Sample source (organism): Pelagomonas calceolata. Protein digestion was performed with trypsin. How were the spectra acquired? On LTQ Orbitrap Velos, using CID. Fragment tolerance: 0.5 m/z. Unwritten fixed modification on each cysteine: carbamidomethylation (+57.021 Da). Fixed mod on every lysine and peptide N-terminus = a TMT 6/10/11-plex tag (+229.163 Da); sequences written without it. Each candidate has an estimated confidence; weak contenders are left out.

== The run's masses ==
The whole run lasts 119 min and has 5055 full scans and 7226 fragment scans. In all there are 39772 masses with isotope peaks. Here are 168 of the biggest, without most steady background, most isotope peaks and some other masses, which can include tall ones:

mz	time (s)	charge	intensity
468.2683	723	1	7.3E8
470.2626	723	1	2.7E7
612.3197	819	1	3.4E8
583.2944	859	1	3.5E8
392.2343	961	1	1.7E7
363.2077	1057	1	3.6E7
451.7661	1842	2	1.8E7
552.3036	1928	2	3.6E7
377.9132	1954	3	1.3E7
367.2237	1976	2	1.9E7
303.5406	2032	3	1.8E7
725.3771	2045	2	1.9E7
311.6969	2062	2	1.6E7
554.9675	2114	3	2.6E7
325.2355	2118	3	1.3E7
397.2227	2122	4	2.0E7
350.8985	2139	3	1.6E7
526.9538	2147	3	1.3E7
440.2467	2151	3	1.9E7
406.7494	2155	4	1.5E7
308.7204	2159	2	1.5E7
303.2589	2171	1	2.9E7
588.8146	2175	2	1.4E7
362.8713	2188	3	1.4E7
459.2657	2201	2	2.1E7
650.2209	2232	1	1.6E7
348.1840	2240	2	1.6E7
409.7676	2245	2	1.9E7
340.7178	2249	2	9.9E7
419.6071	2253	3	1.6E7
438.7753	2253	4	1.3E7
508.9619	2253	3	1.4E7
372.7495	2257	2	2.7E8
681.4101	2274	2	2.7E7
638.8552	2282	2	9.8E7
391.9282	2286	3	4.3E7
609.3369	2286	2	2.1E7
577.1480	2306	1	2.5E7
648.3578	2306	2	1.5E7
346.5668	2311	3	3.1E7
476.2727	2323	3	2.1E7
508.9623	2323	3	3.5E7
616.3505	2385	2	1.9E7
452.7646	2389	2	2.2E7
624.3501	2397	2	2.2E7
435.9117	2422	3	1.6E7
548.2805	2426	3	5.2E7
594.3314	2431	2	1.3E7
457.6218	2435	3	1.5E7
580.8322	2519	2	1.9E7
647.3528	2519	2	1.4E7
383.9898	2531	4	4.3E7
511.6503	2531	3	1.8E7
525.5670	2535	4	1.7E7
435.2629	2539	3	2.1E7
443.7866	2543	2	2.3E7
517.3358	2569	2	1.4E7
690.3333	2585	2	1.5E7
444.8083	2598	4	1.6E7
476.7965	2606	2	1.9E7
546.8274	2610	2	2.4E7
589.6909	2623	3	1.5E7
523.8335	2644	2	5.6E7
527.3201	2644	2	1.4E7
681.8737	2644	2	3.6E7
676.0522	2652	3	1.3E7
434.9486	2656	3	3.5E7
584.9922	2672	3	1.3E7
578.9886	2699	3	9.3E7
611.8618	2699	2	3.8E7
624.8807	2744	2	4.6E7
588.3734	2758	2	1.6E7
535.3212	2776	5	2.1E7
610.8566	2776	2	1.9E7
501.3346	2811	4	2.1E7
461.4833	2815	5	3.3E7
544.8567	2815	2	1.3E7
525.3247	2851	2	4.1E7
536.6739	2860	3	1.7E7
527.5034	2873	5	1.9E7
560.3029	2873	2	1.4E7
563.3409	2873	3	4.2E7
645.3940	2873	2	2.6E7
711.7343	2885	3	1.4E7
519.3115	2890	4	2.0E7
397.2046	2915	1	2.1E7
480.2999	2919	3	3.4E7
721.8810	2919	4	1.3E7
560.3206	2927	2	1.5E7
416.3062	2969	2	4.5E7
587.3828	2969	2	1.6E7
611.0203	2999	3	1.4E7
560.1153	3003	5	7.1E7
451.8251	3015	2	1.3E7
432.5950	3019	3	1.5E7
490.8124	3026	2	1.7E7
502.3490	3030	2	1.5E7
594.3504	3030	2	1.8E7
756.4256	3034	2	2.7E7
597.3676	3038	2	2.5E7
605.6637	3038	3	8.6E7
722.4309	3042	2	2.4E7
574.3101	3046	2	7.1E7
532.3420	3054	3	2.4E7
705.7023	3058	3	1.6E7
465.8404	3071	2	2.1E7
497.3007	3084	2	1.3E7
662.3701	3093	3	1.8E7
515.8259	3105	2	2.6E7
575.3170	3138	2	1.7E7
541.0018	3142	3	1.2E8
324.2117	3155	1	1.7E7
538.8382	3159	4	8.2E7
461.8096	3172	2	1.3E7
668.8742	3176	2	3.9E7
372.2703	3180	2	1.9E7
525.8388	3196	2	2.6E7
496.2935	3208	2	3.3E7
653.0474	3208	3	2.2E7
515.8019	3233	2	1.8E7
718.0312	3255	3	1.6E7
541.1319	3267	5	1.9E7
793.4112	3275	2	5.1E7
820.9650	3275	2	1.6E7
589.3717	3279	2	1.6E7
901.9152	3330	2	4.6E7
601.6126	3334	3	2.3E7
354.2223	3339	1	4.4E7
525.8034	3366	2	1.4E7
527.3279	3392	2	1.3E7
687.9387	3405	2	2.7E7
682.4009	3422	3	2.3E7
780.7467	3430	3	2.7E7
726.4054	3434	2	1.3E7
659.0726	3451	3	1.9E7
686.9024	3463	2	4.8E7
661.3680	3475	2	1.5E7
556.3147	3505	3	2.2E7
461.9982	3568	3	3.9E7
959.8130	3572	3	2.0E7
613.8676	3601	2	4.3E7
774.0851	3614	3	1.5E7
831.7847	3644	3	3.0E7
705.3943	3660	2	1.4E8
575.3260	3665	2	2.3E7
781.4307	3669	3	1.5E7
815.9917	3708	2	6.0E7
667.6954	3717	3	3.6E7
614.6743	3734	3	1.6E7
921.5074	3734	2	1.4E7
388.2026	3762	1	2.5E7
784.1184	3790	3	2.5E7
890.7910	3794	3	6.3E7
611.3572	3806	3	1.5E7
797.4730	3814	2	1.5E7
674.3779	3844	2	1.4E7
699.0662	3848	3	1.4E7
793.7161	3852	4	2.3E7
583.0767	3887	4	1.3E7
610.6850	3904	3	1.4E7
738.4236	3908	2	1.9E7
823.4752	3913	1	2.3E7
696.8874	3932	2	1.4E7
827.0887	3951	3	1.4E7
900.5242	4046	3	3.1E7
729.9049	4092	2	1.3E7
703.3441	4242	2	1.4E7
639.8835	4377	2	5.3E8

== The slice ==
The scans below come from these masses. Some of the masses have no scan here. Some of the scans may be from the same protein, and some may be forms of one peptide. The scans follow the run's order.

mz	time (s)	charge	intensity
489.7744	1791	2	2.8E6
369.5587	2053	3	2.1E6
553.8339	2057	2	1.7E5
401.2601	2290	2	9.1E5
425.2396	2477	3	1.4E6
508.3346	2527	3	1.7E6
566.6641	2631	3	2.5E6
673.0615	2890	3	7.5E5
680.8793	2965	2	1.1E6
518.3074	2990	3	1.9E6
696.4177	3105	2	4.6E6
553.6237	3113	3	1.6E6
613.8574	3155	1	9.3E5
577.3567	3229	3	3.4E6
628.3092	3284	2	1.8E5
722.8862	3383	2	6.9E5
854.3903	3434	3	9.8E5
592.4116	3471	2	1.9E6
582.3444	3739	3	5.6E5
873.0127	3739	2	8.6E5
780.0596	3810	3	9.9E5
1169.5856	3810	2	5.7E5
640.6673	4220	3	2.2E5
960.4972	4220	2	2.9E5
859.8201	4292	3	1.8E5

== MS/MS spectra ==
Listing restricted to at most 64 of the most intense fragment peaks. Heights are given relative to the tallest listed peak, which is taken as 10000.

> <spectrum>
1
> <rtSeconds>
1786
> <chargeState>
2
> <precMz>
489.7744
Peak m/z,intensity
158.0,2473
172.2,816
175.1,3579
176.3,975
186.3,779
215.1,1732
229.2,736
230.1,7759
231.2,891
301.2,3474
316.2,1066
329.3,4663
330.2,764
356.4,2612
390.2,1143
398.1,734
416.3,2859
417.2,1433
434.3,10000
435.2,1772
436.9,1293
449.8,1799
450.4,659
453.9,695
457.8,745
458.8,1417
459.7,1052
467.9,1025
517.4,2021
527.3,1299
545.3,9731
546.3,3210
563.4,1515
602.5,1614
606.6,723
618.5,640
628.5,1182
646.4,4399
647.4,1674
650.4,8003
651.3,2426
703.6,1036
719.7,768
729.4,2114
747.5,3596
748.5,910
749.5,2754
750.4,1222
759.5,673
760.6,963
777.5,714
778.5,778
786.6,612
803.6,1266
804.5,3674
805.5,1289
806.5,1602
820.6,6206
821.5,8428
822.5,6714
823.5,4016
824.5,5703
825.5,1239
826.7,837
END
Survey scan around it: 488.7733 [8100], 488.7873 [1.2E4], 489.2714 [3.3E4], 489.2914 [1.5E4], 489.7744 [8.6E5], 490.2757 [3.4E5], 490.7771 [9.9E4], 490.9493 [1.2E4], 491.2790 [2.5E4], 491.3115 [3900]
Potential peptides: {"VSETTGR": 0.99}
From: Elongation factor G, mitochondrial (PCAL00307_LOCUS8119, A0A7S4E6M3)
Peak identities:
- 175.1: y1+
- 215.1: y2-NH3+
- 301.2: a1+
- 316.2: y3-NH3+
- 329.3: b1+
- 416.3: b2+
- 434.3: y4+
- 435.2: y4+ isotope
- 517.4: a3+
- 527.3: b3-H2O+
- 545.3: b3+
- 546.3: b3+ isotope
- 563.4: y5+
- 618.5: a4+
- 628.5: b4-H2O+
- 646.4: b4+
- 647.4: b4+ isotope
- 650.4: y6+
- 651.3: y6+ isotope
- 729.4: b5-H2O+
- 747.5: b5+
- 748.5: b5+ isotope
- 786.6: b6-H2O+
- 804.5: b6+
- 805.5: b6+ isotope

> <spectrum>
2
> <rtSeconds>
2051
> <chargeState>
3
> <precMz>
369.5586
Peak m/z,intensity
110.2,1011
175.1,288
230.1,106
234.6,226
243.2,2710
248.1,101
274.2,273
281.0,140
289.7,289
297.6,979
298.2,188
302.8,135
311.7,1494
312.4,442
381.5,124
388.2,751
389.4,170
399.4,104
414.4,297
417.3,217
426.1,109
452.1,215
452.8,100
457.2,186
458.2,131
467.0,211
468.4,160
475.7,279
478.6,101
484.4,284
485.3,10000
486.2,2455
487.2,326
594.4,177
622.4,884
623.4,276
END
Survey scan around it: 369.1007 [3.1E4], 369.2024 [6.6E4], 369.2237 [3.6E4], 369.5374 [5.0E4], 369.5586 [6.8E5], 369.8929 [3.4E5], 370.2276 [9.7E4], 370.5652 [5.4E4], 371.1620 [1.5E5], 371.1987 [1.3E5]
Potential peptides: {"LAAHPNVR": 0.99}
From: 4-hydroxy-tetrahydrodipicolinate synthase (PECAL_6P10050, A0A8J2T030)
Peak identities:
- 110.2: immonium H
- 175.1: y1+
- 243.2: y4++
- 274.2: y2+
- 311.7: y5++ or b4++
- 388.2: y3+
- 389.4: y3+ isotope
- 414.4: b2+
- 417.3: b6++
- 467.0: b7++
- 485.3: y4+ or b3+
- 622.4: b4+ or y5+

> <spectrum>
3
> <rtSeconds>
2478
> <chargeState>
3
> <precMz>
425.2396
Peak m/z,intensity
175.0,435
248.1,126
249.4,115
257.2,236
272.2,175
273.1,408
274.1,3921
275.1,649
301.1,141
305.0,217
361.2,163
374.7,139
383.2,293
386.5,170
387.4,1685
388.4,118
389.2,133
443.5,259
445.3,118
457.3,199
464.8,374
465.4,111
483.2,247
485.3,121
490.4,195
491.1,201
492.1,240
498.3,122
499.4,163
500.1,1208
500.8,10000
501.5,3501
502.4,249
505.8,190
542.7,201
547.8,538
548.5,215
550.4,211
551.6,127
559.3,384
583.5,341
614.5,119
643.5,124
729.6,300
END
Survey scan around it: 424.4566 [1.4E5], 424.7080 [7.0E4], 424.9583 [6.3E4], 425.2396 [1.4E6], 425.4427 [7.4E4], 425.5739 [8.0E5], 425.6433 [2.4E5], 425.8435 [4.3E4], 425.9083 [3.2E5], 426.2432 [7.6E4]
Potential peptides: unidentified

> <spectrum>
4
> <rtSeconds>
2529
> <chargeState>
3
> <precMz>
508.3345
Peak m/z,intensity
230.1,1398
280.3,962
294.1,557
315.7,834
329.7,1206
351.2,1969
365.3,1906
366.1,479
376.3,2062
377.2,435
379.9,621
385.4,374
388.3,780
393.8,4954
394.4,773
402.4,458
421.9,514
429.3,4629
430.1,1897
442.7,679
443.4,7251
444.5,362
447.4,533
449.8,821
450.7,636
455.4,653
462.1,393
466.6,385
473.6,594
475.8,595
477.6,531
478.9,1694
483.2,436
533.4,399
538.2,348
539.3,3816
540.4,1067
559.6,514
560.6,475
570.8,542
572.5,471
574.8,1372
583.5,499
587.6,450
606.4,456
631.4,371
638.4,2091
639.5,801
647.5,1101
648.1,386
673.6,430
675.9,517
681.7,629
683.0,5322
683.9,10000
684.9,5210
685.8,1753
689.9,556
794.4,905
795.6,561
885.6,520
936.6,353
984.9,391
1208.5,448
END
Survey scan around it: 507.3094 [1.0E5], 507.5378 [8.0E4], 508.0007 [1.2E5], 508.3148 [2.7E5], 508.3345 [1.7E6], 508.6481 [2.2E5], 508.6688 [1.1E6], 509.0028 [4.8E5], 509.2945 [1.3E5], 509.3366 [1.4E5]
Potential peptides: {"KAAGVVYK": 0.99}
From: RuvB-like helicase (PCAL00307_LOCUS14350, A0A7S4E9J7)
Peak identities:
- 329.7: b2++
- 365.3: b3++
- 376.3: y1+
- 377.2: y1+ isotope
- 393.8: b4++
- 443.4: b5++
- 539.3: y2+
- 540.4: y2+ isotope
- 559.6: a1+
- 574.8: b7++
- 587.6: b1+
- 638.4: y3+
- 639.5: y3+ isotope
- 794.4: y5+
- 795.6: y5+ isotope
- 885.6: b5+
- 936.6: y7+

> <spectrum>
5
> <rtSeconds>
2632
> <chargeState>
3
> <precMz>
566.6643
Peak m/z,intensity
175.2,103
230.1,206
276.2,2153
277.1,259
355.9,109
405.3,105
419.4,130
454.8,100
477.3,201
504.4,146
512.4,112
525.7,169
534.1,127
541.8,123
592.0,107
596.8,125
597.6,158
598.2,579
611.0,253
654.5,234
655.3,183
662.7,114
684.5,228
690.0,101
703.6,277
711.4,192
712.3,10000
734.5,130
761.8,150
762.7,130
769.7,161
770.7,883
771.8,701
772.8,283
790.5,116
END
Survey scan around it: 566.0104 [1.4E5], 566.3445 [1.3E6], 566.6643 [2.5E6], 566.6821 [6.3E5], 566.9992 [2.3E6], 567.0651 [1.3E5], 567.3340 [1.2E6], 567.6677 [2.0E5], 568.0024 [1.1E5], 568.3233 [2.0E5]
Potential peptides: {"GRVPVVAGTGAIDTR": 0.95}
From: 4-hydroxy-tetrahydrodipicolinate synthase (PECAL_6P10050, A0A8J2T030)
Peak identities:
- 276.2: y2+
- 598.2: b11++
- 654.5: b12++
- 712.3: b13++

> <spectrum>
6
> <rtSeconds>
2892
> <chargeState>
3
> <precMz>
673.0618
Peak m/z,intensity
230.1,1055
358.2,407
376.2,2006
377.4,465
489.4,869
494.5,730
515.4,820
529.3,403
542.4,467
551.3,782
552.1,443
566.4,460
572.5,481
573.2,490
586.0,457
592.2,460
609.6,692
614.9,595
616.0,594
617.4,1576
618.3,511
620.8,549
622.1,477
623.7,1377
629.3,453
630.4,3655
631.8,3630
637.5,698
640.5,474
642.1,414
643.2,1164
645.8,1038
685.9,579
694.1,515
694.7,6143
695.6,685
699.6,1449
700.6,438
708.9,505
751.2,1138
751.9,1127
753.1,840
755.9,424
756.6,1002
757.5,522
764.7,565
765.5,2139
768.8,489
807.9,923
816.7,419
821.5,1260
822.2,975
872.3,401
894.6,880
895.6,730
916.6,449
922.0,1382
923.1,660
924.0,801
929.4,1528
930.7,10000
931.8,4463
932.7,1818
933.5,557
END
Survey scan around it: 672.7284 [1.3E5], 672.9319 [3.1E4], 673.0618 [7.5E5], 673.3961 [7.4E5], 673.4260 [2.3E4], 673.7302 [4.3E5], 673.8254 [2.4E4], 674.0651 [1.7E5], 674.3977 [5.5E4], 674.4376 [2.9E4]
Potential peptides: {"GVEDKNCGPLIK": 0.99}
From: NADH dehydrogenase subunit 11 (nad11, A0A7U0KSE5)
Peak identities:
- 376.2: y1+
- 377.4: y1+ isotope
- 489.4: y2+
- 515.4: b3+
- 551.3: b6++
- 630.4: b4+
- 694.7: y8++
- 699.6: y4+
- 700.6: y4+ isotope
- 756.6: y5+
- 757.5: y5+ isotope
- 816.7: y10++
- 821.5: b11++
- 916.6: y6+

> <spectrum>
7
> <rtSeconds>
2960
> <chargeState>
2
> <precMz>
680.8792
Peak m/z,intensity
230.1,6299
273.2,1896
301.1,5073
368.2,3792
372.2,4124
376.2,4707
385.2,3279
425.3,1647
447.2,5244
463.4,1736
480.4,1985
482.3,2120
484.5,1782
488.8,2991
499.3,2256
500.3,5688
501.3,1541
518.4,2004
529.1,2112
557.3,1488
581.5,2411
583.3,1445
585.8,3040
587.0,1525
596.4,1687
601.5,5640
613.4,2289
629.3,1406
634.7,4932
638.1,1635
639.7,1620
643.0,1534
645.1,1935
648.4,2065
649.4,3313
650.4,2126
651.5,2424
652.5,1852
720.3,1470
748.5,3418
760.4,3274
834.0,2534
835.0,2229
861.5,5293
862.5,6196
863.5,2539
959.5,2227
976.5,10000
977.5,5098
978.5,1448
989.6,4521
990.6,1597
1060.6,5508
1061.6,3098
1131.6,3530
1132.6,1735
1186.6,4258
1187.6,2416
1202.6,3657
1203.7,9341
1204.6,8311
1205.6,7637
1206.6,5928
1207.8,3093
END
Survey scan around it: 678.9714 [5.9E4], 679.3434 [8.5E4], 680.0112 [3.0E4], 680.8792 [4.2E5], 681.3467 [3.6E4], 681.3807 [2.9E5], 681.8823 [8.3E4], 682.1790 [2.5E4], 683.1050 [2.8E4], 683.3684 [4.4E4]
Potential peptides: {"AAQTFNNPLR": 0.99}
From: Uncharacterized protein (PCAL00307_LOCUS15947, A0A6S8WJB2)
Peak identities:
- 273.2: a1+
- 301.1: b1+
- 372.2: b2+
- 385.2: y3+
- 482.3: b3-H2O+ or y4-NH3+
- 499.3: y4+
- 500.3: b3+
- 501.3: b3+ isotope
- 583.3: b4-H2O+
- 601.5: b4+
- 613.4: y5+
- 748.5: b5+
- 760.4: y6+
- 861.5: y7+
- 862.5: b6+
- 863.5: b6+ isotope
- 959.5: b7-NH3+
- 976.5: b7+
- 977.5: b7+ isotope
- 989.6: y8+
- 990.6: y8+ isotope
- 1060.6: y9+
- 1061.6: y9+ isotope
- 1186.6: b9+
- 1187.6: b9+ isotope

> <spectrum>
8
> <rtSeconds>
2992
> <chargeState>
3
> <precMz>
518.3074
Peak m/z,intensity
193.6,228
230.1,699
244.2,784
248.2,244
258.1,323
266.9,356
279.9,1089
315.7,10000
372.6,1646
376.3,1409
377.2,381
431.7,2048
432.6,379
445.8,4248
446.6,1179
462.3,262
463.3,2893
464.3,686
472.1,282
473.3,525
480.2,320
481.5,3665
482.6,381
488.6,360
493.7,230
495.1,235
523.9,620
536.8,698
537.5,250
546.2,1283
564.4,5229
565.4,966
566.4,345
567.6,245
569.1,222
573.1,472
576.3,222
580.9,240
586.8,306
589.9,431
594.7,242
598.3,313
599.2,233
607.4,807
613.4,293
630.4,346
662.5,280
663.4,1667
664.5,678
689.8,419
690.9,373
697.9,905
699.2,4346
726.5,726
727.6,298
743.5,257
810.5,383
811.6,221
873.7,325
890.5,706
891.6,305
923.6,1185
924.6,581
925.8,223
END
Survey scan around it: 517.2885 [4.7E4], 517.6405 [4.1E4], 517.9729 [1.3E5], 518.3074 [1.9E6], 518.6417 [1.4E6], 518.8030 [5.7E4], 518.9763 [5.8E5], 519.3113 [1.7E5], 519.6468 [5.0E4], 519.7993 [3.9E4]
Potential peptides: {"REDLFVTSK": 0.99}
From: NADP-dependent oxidoreductase domain-containing protein (PCAL00307_LOCUS21542, A0A7S4A7C7)
Peak identities:
- 315.7: b3++
- 372.6: b4++
- 376.3: y1+
- 377.2: y1+ isotope
- 445.8: b5++
- 462.3: y6++
- 463.3: y2+
- 464.3: y2+ isotope
- 546.2: b7++
- 564.4: y3+
- 565.4: y3+ isotope
- 630.4: b3+
- 663.4: y4+
- 664.5: y4+ isotope
- 743.5: b4+
- 810.5: y5+
- 811.6: y5+ isotope
- 890.5: b5+
- 891.6: b5+ isotope
- 923.6: y6+
- 924.6: y6+ isotope

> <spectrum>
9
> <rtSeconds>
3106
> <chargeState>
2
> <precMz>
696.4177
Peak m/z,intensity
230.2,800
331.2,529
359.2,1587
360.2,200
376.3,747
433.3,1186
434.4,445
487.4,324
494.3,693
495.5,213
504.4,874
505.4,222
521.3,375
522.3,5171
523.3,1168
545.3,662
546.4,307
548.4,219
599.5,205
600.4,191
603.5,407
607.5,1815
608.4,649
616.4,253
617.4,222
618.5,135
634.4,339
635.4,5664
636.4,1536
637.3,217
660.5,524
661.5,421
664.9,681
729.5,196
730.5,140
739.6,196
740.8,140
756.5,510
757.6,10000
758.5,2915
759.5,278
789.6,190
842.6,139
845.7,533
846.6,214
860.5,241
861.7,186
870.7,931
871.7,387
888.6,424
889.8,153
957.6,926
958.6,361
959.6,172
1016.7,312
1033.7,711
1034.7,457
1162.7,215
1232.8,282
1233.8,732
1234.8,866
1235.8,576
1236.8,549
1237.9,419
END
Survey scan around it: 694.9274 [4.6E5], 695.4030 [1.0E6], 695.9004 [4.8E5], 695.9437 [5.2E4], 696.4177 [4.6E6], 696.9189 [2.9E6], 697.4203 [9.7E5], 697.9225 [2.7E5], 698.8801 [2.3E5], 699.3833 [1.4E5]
Potential peptides: {"EYIPGVQK": 0.99}
From: Elongation factor G, mitochondrial (PCAL00307_LOCUS8119, A0A7S4E6M3)
Peak identities:
- 331.2: a1+
- 359.2: b1+
- 360.2: b1+ isotope
- 376.3: y1+
- 487.4: y2-NH3+
- 494.3: a2+
- 504.4: y2+
- 505.4: y2+ isotope
- 522.3: b2+
- 523.3: b2+ isotope
- 603.5: y3+
- 607.5: a3+
- 635.4: b3+
- 636.4: b3+ isotope
- 660.5: y4+
- 757.6: y5+
- 758.5: y5+ isotope
- 789.6: b5+
- 860.5: a6+
- 870.7: y6+
- 871.7: y6+ isotope
- 888.6: b6+
- 1033.7: y7+
- 1034.7: y7+ isotope

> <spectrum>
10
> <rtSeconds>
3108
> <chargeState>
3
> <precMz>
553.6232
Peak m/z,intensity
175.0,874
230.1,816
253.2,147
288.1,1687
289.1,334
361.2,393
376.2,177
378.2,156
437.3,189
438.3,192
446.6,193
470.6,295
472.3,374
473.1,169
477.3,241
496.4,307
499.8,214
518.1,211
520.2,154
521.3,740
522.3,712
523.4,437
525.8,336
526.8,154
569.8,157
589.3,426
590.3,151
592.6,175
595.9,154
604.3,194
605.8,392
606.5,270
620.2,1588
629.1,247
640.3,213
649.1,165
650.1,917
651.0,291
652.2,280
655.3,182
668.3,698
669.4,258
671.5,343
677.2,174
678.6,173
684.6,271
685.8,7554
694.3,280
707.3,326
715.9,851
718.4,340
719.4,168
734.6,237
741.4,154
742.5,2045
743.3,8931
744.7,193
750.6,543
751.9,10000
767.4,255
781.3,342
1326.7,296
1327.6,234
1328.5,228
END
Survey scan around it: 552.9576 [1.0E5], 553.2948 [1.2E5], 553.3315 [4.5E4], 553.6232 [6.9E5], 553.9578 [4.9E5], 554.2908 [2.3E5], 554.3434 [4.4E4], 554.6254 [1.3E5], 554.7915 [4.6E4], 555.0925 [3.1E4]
Potential peptides: {"MCFVNKMDR": 0.99}
From: Elongation factor G, mitochondrial (PCAL00307_LOCUS8119, A0A7S4E6M3)
Peak identities:
- 175.0: y1+
- 361.2: b1+
- 496.4: y6++
- 521.3: b2+
- 620.2: b6++
- 640.3: a3+
- 650.1: y8++
- 668.3: b3+
- 669.4: b3+ isotope
- 685.8: b7++
- 743.3: b8++
- 767.4: b4+

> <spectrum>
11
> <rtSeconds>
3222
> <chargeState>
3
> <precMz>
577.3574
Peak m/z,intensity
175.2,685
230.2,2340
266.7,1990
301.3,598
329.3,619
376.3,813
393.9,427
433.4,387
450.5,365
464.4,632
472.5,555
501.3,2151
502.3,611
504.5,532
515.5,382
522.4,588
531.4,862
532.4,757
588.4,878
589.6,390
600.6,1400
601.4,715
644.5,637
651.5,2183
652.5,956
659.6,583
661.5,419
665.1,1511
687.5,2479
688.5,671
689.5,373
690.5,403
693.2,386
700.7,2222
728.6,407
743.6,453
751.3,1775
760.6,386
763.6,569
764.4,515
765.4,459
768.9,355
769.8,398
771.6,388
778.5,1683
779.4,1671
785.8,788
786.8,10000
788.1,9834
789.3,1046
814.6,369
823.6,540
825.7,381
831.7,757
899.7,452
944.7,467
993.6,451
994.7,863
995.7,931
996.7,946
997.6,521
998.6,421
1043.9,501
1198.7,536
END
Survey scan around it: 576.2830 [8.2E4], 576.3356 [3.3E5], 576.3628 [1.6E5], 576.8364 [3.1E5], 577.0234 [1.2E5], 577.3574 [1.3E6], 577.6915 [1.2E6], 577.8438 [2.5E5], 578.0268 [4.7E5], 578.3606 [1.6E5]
Potential peptides: {"TAEGVVLAVEKR": 0.99}
From: Proteasome subunit alpha type (PECAL_3P26970, A0A8J2SIG9)
Peak identities:
- 175.2: y1+
- 393.9: b6++
- 450.5: b7++
- 515.5: y2-NH3+
- 522.4: y7++
- 531.4: b3+
- 588.4: b4+
- 589.6: b4+ isotope
- 600.6: y9++
- 644.5: y3-NH3+
- 661.5: y3+
- 665.1: y10++
- 687.5: b5+
- 688.5: b5+ isotope
- 700.7: y11++
- 743.6: y4-NH3+
- 760.6: y4+
- 778.5: b11++
- 814.6: y5-NH3+
- 831.7: y5+
- 899.7: b7+
- 944.7: y6+
- 1043.9: y7+
- 1198.7: b10+

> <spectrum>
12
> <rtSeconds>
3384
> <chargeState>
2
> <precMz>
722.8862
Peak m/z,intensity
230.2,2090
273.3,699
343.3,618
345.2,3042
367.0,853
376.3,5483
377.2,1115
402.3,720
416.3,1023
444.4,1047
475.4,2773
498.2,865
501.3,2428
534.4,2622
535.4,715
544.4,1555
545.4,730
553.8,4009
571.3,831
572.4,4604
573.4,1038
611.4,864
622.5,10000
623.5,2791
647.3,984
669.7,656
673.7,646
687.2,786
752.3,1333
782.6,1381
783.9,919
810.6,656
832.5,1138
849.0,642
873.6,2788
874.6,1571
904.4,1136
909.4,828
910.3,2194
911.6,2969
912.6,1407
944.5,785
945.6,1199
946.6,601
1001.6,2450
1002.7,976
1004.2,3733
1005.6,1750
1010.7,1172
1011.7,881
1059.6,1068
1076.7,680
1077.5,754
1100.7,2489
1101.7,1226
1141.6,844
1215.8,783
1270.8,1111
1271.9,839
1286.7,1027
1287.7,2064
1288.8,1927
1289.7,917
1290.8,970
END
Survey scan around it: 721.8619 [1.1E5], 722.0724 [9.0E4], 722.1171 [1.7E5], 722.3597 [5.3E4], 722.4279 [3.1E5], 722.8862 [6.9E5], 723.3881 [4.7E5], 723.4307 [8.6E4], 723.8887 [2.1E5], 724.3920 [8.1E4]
Potential peptides: {"DVGAPIEVMER": 0.99}
From: Uncharacterized protein (PCAL00307_LOCUS2884, A0A7S3ZMB7)
Peak identities:
- 345.2: b1+
- 416.3: a2+
- 444.4: b2+
- 501.3: b3+
- 534.4: y4+
- 535.4: y4+ isotope
- 544.4: a4+
- 572.4: b4+
- 573.4: b4+ isotope
- 782.6: b6+
- 873.6: y7+
- 874.6: y7+ isotope
- 911.6: b7+
- 912.6: b7+ isotope
- 944.5: y8+
- 1001.6: y9+
- 1002.7: y9+ isotope
- 1010.7: b8+
- 1011.7: b8+ isotope
- 1100.7: y10+
- 1101.7: y10+ isotope
- 1141.6: b9+
- 1270.8: b10+
- 1271.9: b10+ isotope

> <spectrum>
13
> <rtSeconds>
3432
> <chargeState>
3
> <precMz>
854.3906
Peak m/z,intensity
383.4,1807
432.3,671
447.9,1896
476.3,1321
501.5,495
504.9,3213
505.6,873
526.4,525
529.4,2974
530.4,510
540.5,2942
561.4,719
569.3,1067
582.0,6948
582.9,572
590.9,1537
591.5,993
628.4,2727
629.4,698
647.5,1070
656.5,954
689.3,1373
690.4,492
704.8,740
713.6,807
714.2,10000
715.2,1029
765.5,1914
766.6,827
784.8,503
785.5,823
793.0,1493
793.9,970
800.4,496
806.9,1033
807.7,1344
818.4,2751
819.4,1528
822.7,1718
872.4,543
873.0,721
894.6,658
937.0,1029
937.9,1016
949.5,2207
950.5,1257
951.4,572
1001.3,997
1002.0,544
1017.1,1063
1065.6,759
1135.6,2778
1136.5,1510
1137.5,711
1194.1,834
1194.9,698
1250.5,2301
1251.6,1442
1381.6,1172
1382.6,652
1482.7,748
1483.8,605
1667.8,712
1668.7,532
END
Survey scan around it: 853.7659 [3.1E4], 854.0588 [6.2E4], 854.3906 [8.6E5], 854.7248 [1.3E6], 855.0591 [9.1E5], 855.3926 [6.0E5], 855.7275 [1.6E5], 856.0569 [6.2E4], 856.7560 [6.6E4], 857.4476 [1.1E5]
Potential peptides: {"IGEVHEGGATMDWMEQEQER": 0.99}
From: Elongation factor G, mitochondrial (PCAL00307_LOCUS8119, A0A7S4E6M3)
Peak identities:
- 383.4: b5++
- 432.3: y3+
- 447.9: b6++
- 476.3: b7++
- 501.5: a3+
- 504.9: b8++
- 529.4: b3+
- 530.4: b3+ isotope
- 540.5: b9++
- 561.4: y4+
- 582.0: b10-H2O++
- 590.9: b10++
- 628.4: b4+
- 629.4: b4+ isotope
- 647.5: b11-H2O++
- 656.5: b11++
- 689.3: y5+
- 690.4: y5+ isotope
- 704.8: b12-H2O++
- 714.2: b12++
- 765.5: b5+
- 766.6: b5+ isotope
- 800.4: y6-H2O+
- 806.9: b13++
- 818.4: y6+
- 819.4: y6+ isotope
- 872.4: b14++
- 894.6: b6+
- 937.0: b15++
- 949.5: y7+
- 950.5: y7+ isotope
- 1001.3: b16++
- 1017.1: y17++
- 1065.6: b17++
- 1135.6: y8+
- 1136.5: y8+ isotope
- 1194.1: b19++
- 1250.5: y9+
- 1251.6: y9+ isotope
- 1381.6: y10+
- 1382.6: y10+ isotope
- 1482.7: y11+
- 1483.8: y11+ isotope
- 1667.8: y14+
- 1668.7: y14+ isotope

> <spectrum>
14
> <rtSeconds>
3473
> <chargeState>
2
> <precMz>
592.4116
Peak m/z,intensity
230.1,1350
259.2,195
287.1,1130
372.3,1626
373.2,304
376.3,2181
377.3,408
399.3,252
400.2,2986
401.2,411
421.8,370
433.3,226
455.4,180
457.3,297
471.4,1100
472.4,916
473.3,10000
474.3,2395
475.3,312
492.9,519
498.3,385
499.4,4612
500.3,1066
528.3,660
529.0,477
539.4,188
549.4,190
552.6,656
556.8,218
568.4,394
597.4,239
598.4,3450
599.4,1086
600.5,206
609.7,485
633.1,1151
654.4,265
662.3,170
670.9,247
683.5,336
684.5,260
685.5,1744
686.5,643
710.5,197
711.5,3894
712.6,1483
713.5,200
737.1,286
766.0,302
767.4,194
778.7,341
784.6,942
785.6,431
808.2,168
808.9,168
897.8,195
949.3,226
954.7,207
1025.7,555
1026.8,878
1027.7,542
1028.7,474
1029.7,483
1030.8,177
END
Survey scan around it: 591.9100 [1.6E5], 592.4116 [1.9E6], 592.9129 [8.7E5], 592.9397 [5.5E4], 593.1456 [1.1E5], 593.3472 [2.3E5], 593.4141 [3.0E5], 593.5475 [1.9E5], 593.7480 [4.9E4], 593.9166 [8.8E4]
Potential peptides: {"GLVVIPK": 0.99}
From: NADP-dependent oxidoreductase domain-containing protein (PCAL00307_LOCUS21542, A0A7S4A7C7)
Peak identities:
- 259.2: a1+
- 287.1: b1+
- 372.3: a2+
- 376.3: y1+
- 377.3: y1+ isotope
- 400.2: b2+
- 401.2: b2+ isotope
- 471.4: a3+
- 473.3: y2+
- 474.3: y2+ isotope
- 499.4: b3+
- 500.3: b3+ isotope
- 568.4: y3-H2O+
- 598.4: b4+
- 599.4: b4+ isotope
- 683.5: a5+
- 685.5: y4+
- 686.5: y4+ isotope
- 711.5: b5+
- 712.6: b5+ isotope
- 784.6: y5+
- 785.6: y5+ isotope

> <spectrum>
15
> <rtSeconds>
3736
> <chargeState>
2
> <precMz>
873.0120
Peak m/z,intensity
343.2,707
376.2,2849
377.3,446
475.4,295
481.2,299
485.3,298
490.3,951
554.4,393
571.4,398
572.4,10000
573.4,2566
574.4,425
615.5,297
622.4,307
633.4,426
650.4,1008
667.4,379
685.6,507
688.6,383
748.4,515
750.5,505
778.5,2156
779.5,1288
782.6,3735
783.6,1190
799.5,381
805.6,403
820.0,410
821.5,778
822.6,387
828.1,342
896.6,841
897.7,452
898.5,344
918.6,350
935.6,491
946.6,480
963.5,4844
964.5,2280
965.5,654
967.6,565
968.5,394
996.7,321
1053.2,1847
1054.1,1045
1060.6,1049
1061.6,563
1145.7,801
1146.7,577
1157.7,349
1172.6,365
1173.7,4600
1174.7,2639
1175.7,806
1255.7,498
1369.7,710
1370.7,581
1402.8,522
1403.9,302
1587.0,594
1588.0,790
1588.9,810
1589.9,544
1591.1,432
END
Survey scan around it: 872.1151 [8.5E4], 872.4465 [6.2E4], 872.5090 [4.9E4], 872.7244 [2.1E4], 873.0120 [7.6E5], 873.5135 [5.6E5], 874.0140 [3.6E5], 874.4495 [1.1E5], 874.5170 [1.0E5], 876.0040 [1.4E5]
Potential peptides: {"LFCQANPIPVK": 0.99}
From: 4-hydroxy-tetrahydrodipicolinate synthase (PECAL_6P10050, A0A8J2T030)
Peak identities:
- 343.2: b1+
- 376.2: y1+
- 377.3: y1+ isotope
- 475.4: y2+
- 490.3: b2+
- 554.4: y3-H2O+
- 572.4: y3+
- 573.4: y3+ isotope
- 622.4: a3+
- 650.4: b3+
- 685.6: y4+
- 750.5: a4+
- 778.5: b4+
- 779.5: b4+ isotope
- 782.6: y5+
- 783.6: y5+ isotope
- 821.5: a5+
- 896.6: y6+
- 897.7: y6+ isotope
- 935.6: a6+
- 946.6: b6-NH3+
- 963.5: b6+
- 964.5: b6+ isotope
- 967.6: y7+
- 968.5: y7+ isotope
- 1060.6: b7+
- 1061.6: b7+ isotope
- 1145.7: a8+
- 1173.7: b8+
- 1174.7: b8+ isotope
- 1255.7: y9+
- 1369.7: b10+
- 1370.7: b10+ isotope
- 1402.8: y10+
- 1403.9: y10+ isotope

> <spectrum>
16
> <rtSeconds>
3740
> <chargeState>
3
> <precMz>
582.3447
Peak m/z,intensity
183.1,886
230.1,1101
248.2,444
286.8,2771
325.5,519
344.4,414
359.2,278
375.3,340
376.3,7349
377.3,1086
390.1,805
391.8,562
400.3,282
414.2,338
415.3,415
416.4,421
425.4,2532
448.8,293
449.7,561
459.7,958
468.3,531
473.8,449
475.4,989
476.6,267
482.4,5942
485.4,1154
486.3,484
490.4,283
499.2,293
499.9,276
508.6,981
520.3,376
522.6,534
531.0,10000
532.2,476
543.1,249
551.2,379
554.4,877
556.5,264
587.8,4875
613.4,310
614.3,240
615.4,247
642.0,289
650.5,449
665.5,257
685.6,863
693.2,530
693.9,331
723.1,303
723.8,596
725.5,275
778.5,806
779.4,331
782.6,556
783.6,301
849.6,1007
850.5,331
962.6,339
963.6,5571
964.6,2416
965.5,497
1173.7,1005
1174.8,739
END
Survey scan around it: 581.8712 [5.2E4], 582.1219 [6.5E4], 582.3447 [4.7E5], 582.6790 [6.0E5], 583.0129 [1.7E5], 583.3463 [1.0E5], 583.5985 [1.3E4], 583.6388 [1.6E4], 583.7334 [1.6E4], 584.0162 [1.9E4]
Same neutral mass as scan 15, at another charge and at about the same time. The peaks in common include that scan's b2+, b3+, b4+, b6+, b8+, y1+, y2+ and y5+.
Potential peptides: {"LFCQANPIPVK": 0.99}
From: 4-hydroxy-tetrahydrodipicolinate synthase (PECAL_6P10050, A0A8J2T030)
Peak identities:
- 286.8: y3++
- 376.3: y1+
- 377.3: y1+ isotope
- 391.8: y5++
- 425.4: b5++
- 448.8: y6++
- 475.4: y2+
- 482.4: b6++
- 490.4: b2+
- 531.0: b7++
- 554.4: y3-H2O+
- 587.8: b8++
- 650.5: b3+
- 685.6: y4+ or b10++
- 778.5: b4+
- 779.4: b4+ isotope
- 782.6: y5+
- 783.6: y5+ isotope
- 849.6: b5+
- 850.5: b5+ isotope
- 963.6: b6+
- 964.6: b6+ isotope
- 1173.7: b8+
- 1174.8: b8+ isotope

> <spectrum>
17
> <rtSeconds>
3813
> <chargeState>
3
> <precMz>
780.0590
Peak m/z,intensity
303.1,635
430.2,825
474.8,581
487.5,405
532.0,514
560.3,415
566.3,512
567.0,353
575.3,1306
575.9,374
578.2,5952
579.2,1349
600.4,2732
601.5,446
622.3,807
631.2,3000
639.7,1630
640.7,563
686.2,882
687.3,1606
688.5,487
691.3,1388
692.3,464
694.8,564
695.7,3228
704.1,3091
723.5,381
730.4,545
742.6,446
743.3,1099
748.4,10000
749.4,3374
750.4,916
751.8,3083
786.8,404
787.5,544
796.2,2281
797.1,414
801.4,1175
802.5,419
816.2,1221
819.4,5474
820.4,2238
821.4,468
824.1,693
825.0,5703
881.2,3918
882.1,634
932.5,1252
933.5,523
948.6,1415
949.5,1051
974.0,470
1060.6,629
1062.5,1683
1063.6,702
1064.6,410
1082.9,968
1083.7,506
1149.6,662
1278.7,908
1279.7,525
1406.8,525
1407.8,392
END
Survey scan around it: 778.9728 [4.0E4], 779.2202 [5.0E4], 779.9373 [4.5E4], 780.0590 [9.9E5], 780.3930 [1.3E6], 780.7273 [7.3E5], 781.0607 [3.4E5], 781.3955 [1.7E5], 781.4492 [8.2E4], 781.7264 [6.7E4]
Potential peptides: {"SIGLSNFNSEQIAGICDGAR": 0.99}
From: NADP-dependent oxidoreductase domain-containing protein (PCAL00307_LOCUS21542, A0A7S4A7C7)
Peak identities:
- 303.1: y3+
- 430.2: b2+
- 560.3: y5-H2O+
- 575.3: b9++
- 578.2: y5+
- 579.2: y5+ isotope
- 600.4: b4+
- 601.5: b4+ isotope
- 639.7: b10++
- 691.3: y6+
- 692.3: y6+ isotope
- 695.7: y13++
- 704.1: b11++
- 730.4: y7-H2O+
- 748.4: y7+
- 749.4: y7+ isotope
- 796.2: b13++
- 801.4: b6+
- 802.5: b6+ isotope
- 819.4: y8+
- 820.4: y8+ isotope
- 881.2: b15++
- 932.5: y9+
- 933.5: y9+ isotope
- 948.6: b7+
- 949.5: b7+ isotope
- 1060.6: y10+
- 1062.5: b8+
- 1063.6: b8+ isotope
- 1082.9: b19++
- 1149.6: b9+
- 1278.7: b10+
- 1279.7: b10+ isotope
- 1406.8: b11+
- 1407.8: b11+ isotope

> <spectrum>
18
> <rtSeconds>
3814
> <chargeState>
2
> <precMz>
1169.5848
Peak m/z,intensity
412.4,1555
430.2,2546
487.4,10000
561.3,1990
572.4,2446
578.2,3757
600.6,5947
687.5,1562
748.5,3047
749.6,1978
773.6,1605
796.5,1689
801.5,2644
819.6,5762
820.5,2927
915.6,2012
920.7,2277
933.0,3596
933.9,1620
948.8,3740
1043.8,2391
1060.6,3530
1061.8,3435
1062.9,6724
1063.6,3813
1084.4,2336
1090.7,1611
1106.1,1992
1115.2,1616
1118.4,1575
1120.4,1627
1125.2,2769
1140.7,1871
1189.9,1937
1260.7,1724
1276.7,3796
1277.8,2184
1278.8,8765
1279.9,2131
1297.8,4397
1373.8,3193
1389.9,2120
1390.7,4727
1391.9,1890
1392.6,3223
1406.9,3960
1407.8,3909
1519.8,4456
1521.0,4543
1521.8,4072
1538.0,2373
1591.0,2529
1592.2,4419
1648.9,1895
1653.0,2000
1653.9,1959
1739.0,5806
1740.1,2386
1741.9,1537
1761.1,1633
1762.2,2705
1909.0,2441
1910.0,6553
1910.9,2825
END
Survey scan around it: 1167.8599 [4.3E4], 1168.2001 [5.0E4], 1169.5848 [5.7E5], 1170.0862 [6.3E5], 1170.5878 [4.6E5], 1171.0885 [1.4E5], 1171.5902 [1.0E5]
Same neutral mass as scan 17, in a different charge state and at about the same time. The peaks in common include scan 17's b7+, b8+, b10+, b11+, y5+, y7+, y8+ and y10+.
Potential peptides: {"SIGLSNFNSEQIAGICDGAR": 0.99}
From: NADP-dependent oxidoreductase domain-containing protein (PCAL00307_LOCUS21542, A0A7S4A7C7)
Peak identities:
- 412.4: b2-H2O+
- 430.2: b2+
- 487.4: b3+
- 561.3: y5-NH3+
- 572.4: a4+
- 578.2: y5+
- 600.6: b4+
- 687.5: b5+
- 748.5: y7+
- 773.6: a6+
- 801.5: b6+ or y8-H2O+
- 819.6: y8+
- 820.5: y8+ isotope
- 915.6: y9-NH3+
- 920.7: a7+
- 948.8: b7+
- 1060.6: y10+
- 1062.9: b8+
- 1189.9: y11+
- 1260.7: b10-H2O+
- 1276.7: y12+
- 1277.8: y12+ isotope
- 1278.8: b10+
- 1279.9: b10+ isotope
- 1389.9: b11-NH3+
- 1390.7: y13+
- 1391.9: y13+ isotope
- 1406.9: b11+
- 1407.8: b11+ isotope
- 1519.8: b12+
- 1538.0: y14+
- 1591.0: b13+
- 1739.0: y16+
- 1740.1: y16+ isotope
- 1761.1: b15+
- 1909.0: y18+

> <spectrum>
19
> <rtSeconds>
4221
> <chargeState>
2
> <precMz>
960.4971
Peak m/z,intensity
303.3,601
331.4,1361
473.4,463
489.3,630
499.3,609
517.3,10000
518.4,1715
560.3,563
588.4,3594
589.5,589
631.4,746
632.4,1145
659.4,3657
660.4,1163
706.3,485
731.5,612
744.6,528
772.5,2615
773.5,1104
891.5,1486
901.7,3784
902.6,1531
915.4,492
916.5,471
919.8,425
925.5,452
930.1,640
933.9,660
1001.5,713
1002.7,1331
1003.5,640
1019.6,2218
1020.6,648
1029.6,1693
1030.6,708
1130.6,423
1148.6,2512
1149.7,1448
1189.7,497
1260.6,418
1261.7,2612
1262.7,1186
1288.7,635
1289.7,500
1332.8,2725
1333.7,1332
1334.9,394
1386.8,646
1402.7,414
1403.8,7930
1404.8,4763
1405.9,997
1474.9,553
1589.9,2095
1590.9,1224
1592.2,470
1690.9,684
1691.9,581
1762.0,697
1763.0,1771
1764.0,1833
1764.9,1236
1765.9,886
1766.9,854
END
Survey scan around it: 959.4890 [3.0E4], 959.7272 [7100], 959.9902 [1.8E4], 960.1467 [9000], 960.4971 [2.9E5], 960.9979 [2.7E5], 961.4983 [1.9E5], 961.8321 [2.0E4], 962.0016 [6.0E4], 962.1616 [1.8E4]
Potential peptides: {"TWAALEQCVDAGLTR": 0.99}
From: NADP-dependent oxidoreductase domain-containing protein (PCAL00307_LOCUS21542, A0A7S4A7C7)
Peak identities:
- 303.3: a1+
- 331.4: b1+
- 489.3: a2+
- 517.3: b2+ or y5+
- 560.3: a3+
- 588.4: b3+
- 589.5: b3+ isotope
- 632.4: y6+
- 659.4: b4+
- 660.4: b4+ isotope
- 731.5: y7+
- 744.6: a5+
- 772.5: b5+
- 773.5: b5+ isotope
- 891.5: y8+
- 901.7: b6+
- 902.6: b6+ isotope
- 1001.5: y9-H2O+
- 1019.6: y9+
- 1020.6: y9+ isotope
- 1029.6: b7+
- 1030.6: b7+ isotope
- 1130.6: y10-H2O+
- 1148.6: y10+
- 1149.7: y10+ isotope
- 1189.7: b8+
- 1261.7: y11+
- 1262.7: y11+ isotope
- 1288.7: b9+
- 1289.7: b9+ isotope
- 1332.8: y12+
- 1333.7: y12+ isotope
- 1403.8: y13+
- 1404.8: y13+ isotope
- 1474.9: b11+
- 1589.9: y14+
- 1590.9: y14+ isotope

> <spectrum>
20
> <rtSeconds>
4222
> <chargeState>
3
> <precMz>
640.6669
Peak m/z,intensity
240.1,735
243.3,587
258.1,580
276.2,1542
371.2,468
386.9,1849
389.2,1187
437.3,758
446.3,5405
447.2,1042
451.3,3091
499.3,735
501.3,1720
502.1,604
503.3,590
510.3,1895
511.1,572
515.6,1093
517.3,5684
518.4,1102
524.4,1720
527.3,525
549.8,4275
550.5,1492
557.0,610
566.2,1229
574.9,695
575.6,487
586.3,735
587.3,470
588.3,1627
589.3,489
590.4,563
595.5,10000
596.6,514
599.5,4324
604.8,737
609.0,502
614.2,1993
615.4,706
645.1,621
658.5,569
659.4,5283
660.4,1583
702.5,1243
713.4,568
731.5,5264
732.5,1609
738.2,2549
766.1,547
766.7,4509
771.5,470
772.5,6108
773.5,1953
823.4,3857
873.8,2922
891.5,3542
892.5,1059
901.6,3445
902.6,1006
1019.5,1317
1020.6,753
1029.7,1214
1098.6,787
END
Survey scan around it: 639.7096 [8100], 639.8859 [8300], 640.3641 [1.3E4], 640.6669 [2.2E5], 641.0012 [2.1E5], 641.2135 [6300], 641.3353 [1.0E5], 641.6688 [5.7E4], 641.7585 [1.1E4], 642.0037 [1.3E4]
Same neutral mass as scan 19, in a different charge state and at about the same time. The peaks in common include that scan's b3+, b4+, b5+, b6+, b7+, y7+, y8+ and y9+.
Potential peptides: {"TWAALEQCVDAGLTR": 0.99}
From: NADP-dependent oxidoreductase domain-containing protein (PCAL00307_LOCUS21542, A0A7S4A7C7)
Peak identities:
- 276.2: y2+
- 386.9: b5++
- 389.2: y3+
- 437.3: y8-H2O++
- 446.3: y4+
- 447.2: y4+ isotope
- 451.3: b6++
- 501.3: y9-H2O++
- 510.3: y9++
- 515.6: b7++
- 517.3: y5+ or b2+
- 574.9: y10++
- 588.3: b3+
- 589.3: b3+ isotope
- 595.5: b8++
- 645.1: b9++
- 659.4: b4+
- 660.4: b4+ isotope
- 702.5: y13++ or b10++
- 731.5: y7+
- 732.5: y7+ isotope
- 738.2: b11++
- 766.7: b12++
- 772.5: b5+
- 773.5: b5+ isotope
- 823.4: b13++
- 873.8: b14++
- 891.5: y8+
- 892.5: y8+ isotope
- 901.6: b6+
- 902.6: b6+ isotope
- 1019.5: y9+
- 1020.6: y9+ isotope
- 1029.7: b7+

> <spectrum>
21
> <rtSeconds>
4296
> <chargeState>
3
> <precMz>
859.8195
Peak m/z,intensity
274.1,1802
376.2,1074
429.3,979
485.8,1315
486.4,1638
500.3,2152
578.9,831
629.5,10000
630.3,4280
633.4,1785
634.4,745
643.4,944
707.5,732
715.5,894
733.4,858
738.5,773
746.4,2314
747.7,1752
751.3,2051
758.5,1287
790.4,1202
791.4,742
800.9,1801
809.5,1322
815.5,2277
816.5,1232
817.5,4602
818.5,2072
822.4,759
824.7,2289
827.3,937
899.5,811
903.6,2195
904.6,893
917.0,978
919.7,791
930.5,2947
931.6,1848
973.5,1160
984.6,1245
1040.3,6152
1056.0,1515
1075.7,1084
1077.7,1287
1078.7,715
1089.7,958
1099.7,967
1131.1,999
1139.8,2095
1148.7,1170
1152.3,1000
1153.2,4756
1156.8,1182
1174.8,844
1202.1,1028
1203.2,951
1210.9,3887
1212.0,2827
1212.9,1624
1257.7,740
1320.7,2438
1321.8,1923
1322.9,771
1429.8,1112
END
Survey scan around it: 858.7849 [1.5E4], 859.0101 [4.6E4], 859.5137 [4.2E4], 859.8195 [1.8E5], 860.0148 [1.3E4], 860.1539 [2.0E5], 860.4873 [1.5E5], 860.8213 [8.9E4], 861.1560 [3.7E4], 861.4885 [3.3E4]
Potential peptides: {"AQGFLALFAGDTGEIKPEVR": 0.99}
From: RuvB-like helicase (PCAL00307_LOCUS14350, A0A7S4E9J7)
Peak identities:
- 274.1: y2+
- 429.3: b2+
- 500.3: y4+
- 578.9: y8++
- 629.5: y9++
- 633.4: b4+
- 634.4: b4+ isotope
- 715.5: y11++
- 746.4: b5+
- 751.3: y12++
- 815.5: y13-H2O++
- 817.5: b6+
- 818.5: b6+ isotope
- 824.7: y13++
- 917.0: y15++
- 930.5: b7+
- 931.6: b7+ isotope
- 973.5: y16++
- 1077.7: b8+
- 1078.7: b8+ isotope
- 1099.7: y7+
- 1148.7: b9+
- 1156.8: y8+
- 1202.1: b19++
- 1257.7: y9+
- 1320.7: b11+
- 1321.8: b11+ isotope
- 1429.8: y11+

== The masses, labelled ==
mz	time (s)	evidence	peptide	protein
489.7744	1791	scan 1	VSETTGR	Elongation factor G, mitochondrial (A0A7S4E6M3)
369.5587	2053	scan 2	LAAHPNVR	4-hydroxy-tetrahydrodipicolinate synthase (A0A8J2T030)
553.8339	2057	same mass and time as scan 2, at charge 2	LAAHPNVR	4-hydroxy-tetrahydrodipicolinate synthase (A0A8J2T030)
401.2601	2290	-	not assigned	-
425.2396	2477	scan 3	not assigned	-
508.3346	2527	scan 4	KAAGVVYK	RuvB-like helicase (A0A7S4E9J7)
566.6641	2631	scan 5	GRVPVVAGTGAIDTR	4-hydroxy-tetrahydrodipicolinate synthase (A0A8J2T030)
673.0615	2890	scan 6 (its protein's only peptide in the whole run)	GVEDKNCGPLIK	nad11 (rests on one peptide)
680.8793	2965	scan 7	AAQTFNNPLR	Uncharacterized protein (A0A6S8WJB2)
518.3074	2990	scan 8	REDLFVTSK	NADP-dependent oxidoreductase domain-containing protein (A0A7S4A7C7)
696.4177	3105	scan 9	EYIPGVQK	Elongation factor G, mitochondrial (A0A7S4E6M3)
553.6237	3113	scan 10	MCFVNKMDR	Elongation factor G, mitochondrial (A0A7S4E6M3)
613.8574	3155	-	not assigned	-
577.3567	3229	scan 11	TAEGVVLAVEKR	Proteasome subunit alpha type (A0A8J2SIG9)
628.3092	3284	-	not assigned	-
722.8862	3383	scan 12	DVGAPIEVMER	Uncharacterized protein (A0A7S3ZMB7)
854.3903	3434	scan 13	IGEVHEGGATMDWMEQEQER	Elongation factor G, mitochondrial (A0A7S4E6M3)
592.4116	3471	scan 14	GLVVIPK	NADP-dependent oxidoreductase domain-containing protein (A0A7S4A7C7)
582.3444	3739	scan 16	LFCQANPIPVK	4-hydroxy-tetrahydrodipicolinate synthase (A0A8J2T030)
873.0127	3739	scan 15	LFCQANPIPVK	4-hydroxy-tetrahydrodipicolinate synthase (A0A8J2T030)
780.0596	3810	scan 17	SIGLSNFNSEQIAGICDGAR	NADP-dependent oxidoreductase domain-containing protein (A0A7S4A7C7)
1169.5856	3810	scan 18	SIGLSNFNSEQIAGICDGAR	NADP-dependent oxidoreductase domain-containing protein (A0A7S4A7C7)
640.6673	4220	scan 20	TWAALEQCVDAGLTR	NADP-dependent oxidoreductase domain-containing protein (A0A7S4A7C7)
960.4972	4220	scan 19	TWAALEQCVDAGLTR	NADP-dependent oxidoreductase domain-containing protein (A0A7S4A7C7)
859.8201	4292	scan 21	AQGFLALFAGDTGEIKPEVR	RuvB-like helicase (A0A7S4E9J7)

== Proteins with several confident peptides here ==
- Scans 1, 9, 10 and 13: 4 peptides of Elongation factor G, mitochondrial (PCAL00307_LOCUS8119, A0A7S4E6M3). These scans cover residues 38-44, 81-100, 172-180 and 589-596 of its 749 residues.
- Scans 2, 5, 15 and 16: 3 peptides of 4-hydroxy-tetrahydrodipicolinate synthase (PECAL_6P10050, A0A8J2T030). These scans cover residues 118-132, 200-207 and 289-299 of its 381 residues.
- Scans 4 and 21: 2 peptides of RuvB-like helicase (PCAL00307_LOCUS14350, A0A7S4E9J7). These scans cover residues 55-62 and 257-276 of its 470 residues.
- Scans 8, 14, 17, 18, 19 and 20: 4 peptides of NADP-dependent oxidoreductase domain-containing protein (PCAL00307_LOCUS21542, A0A7S4A7C7). These scans cover residues 72-80, 147-181 and 257-263 of its 326 residues.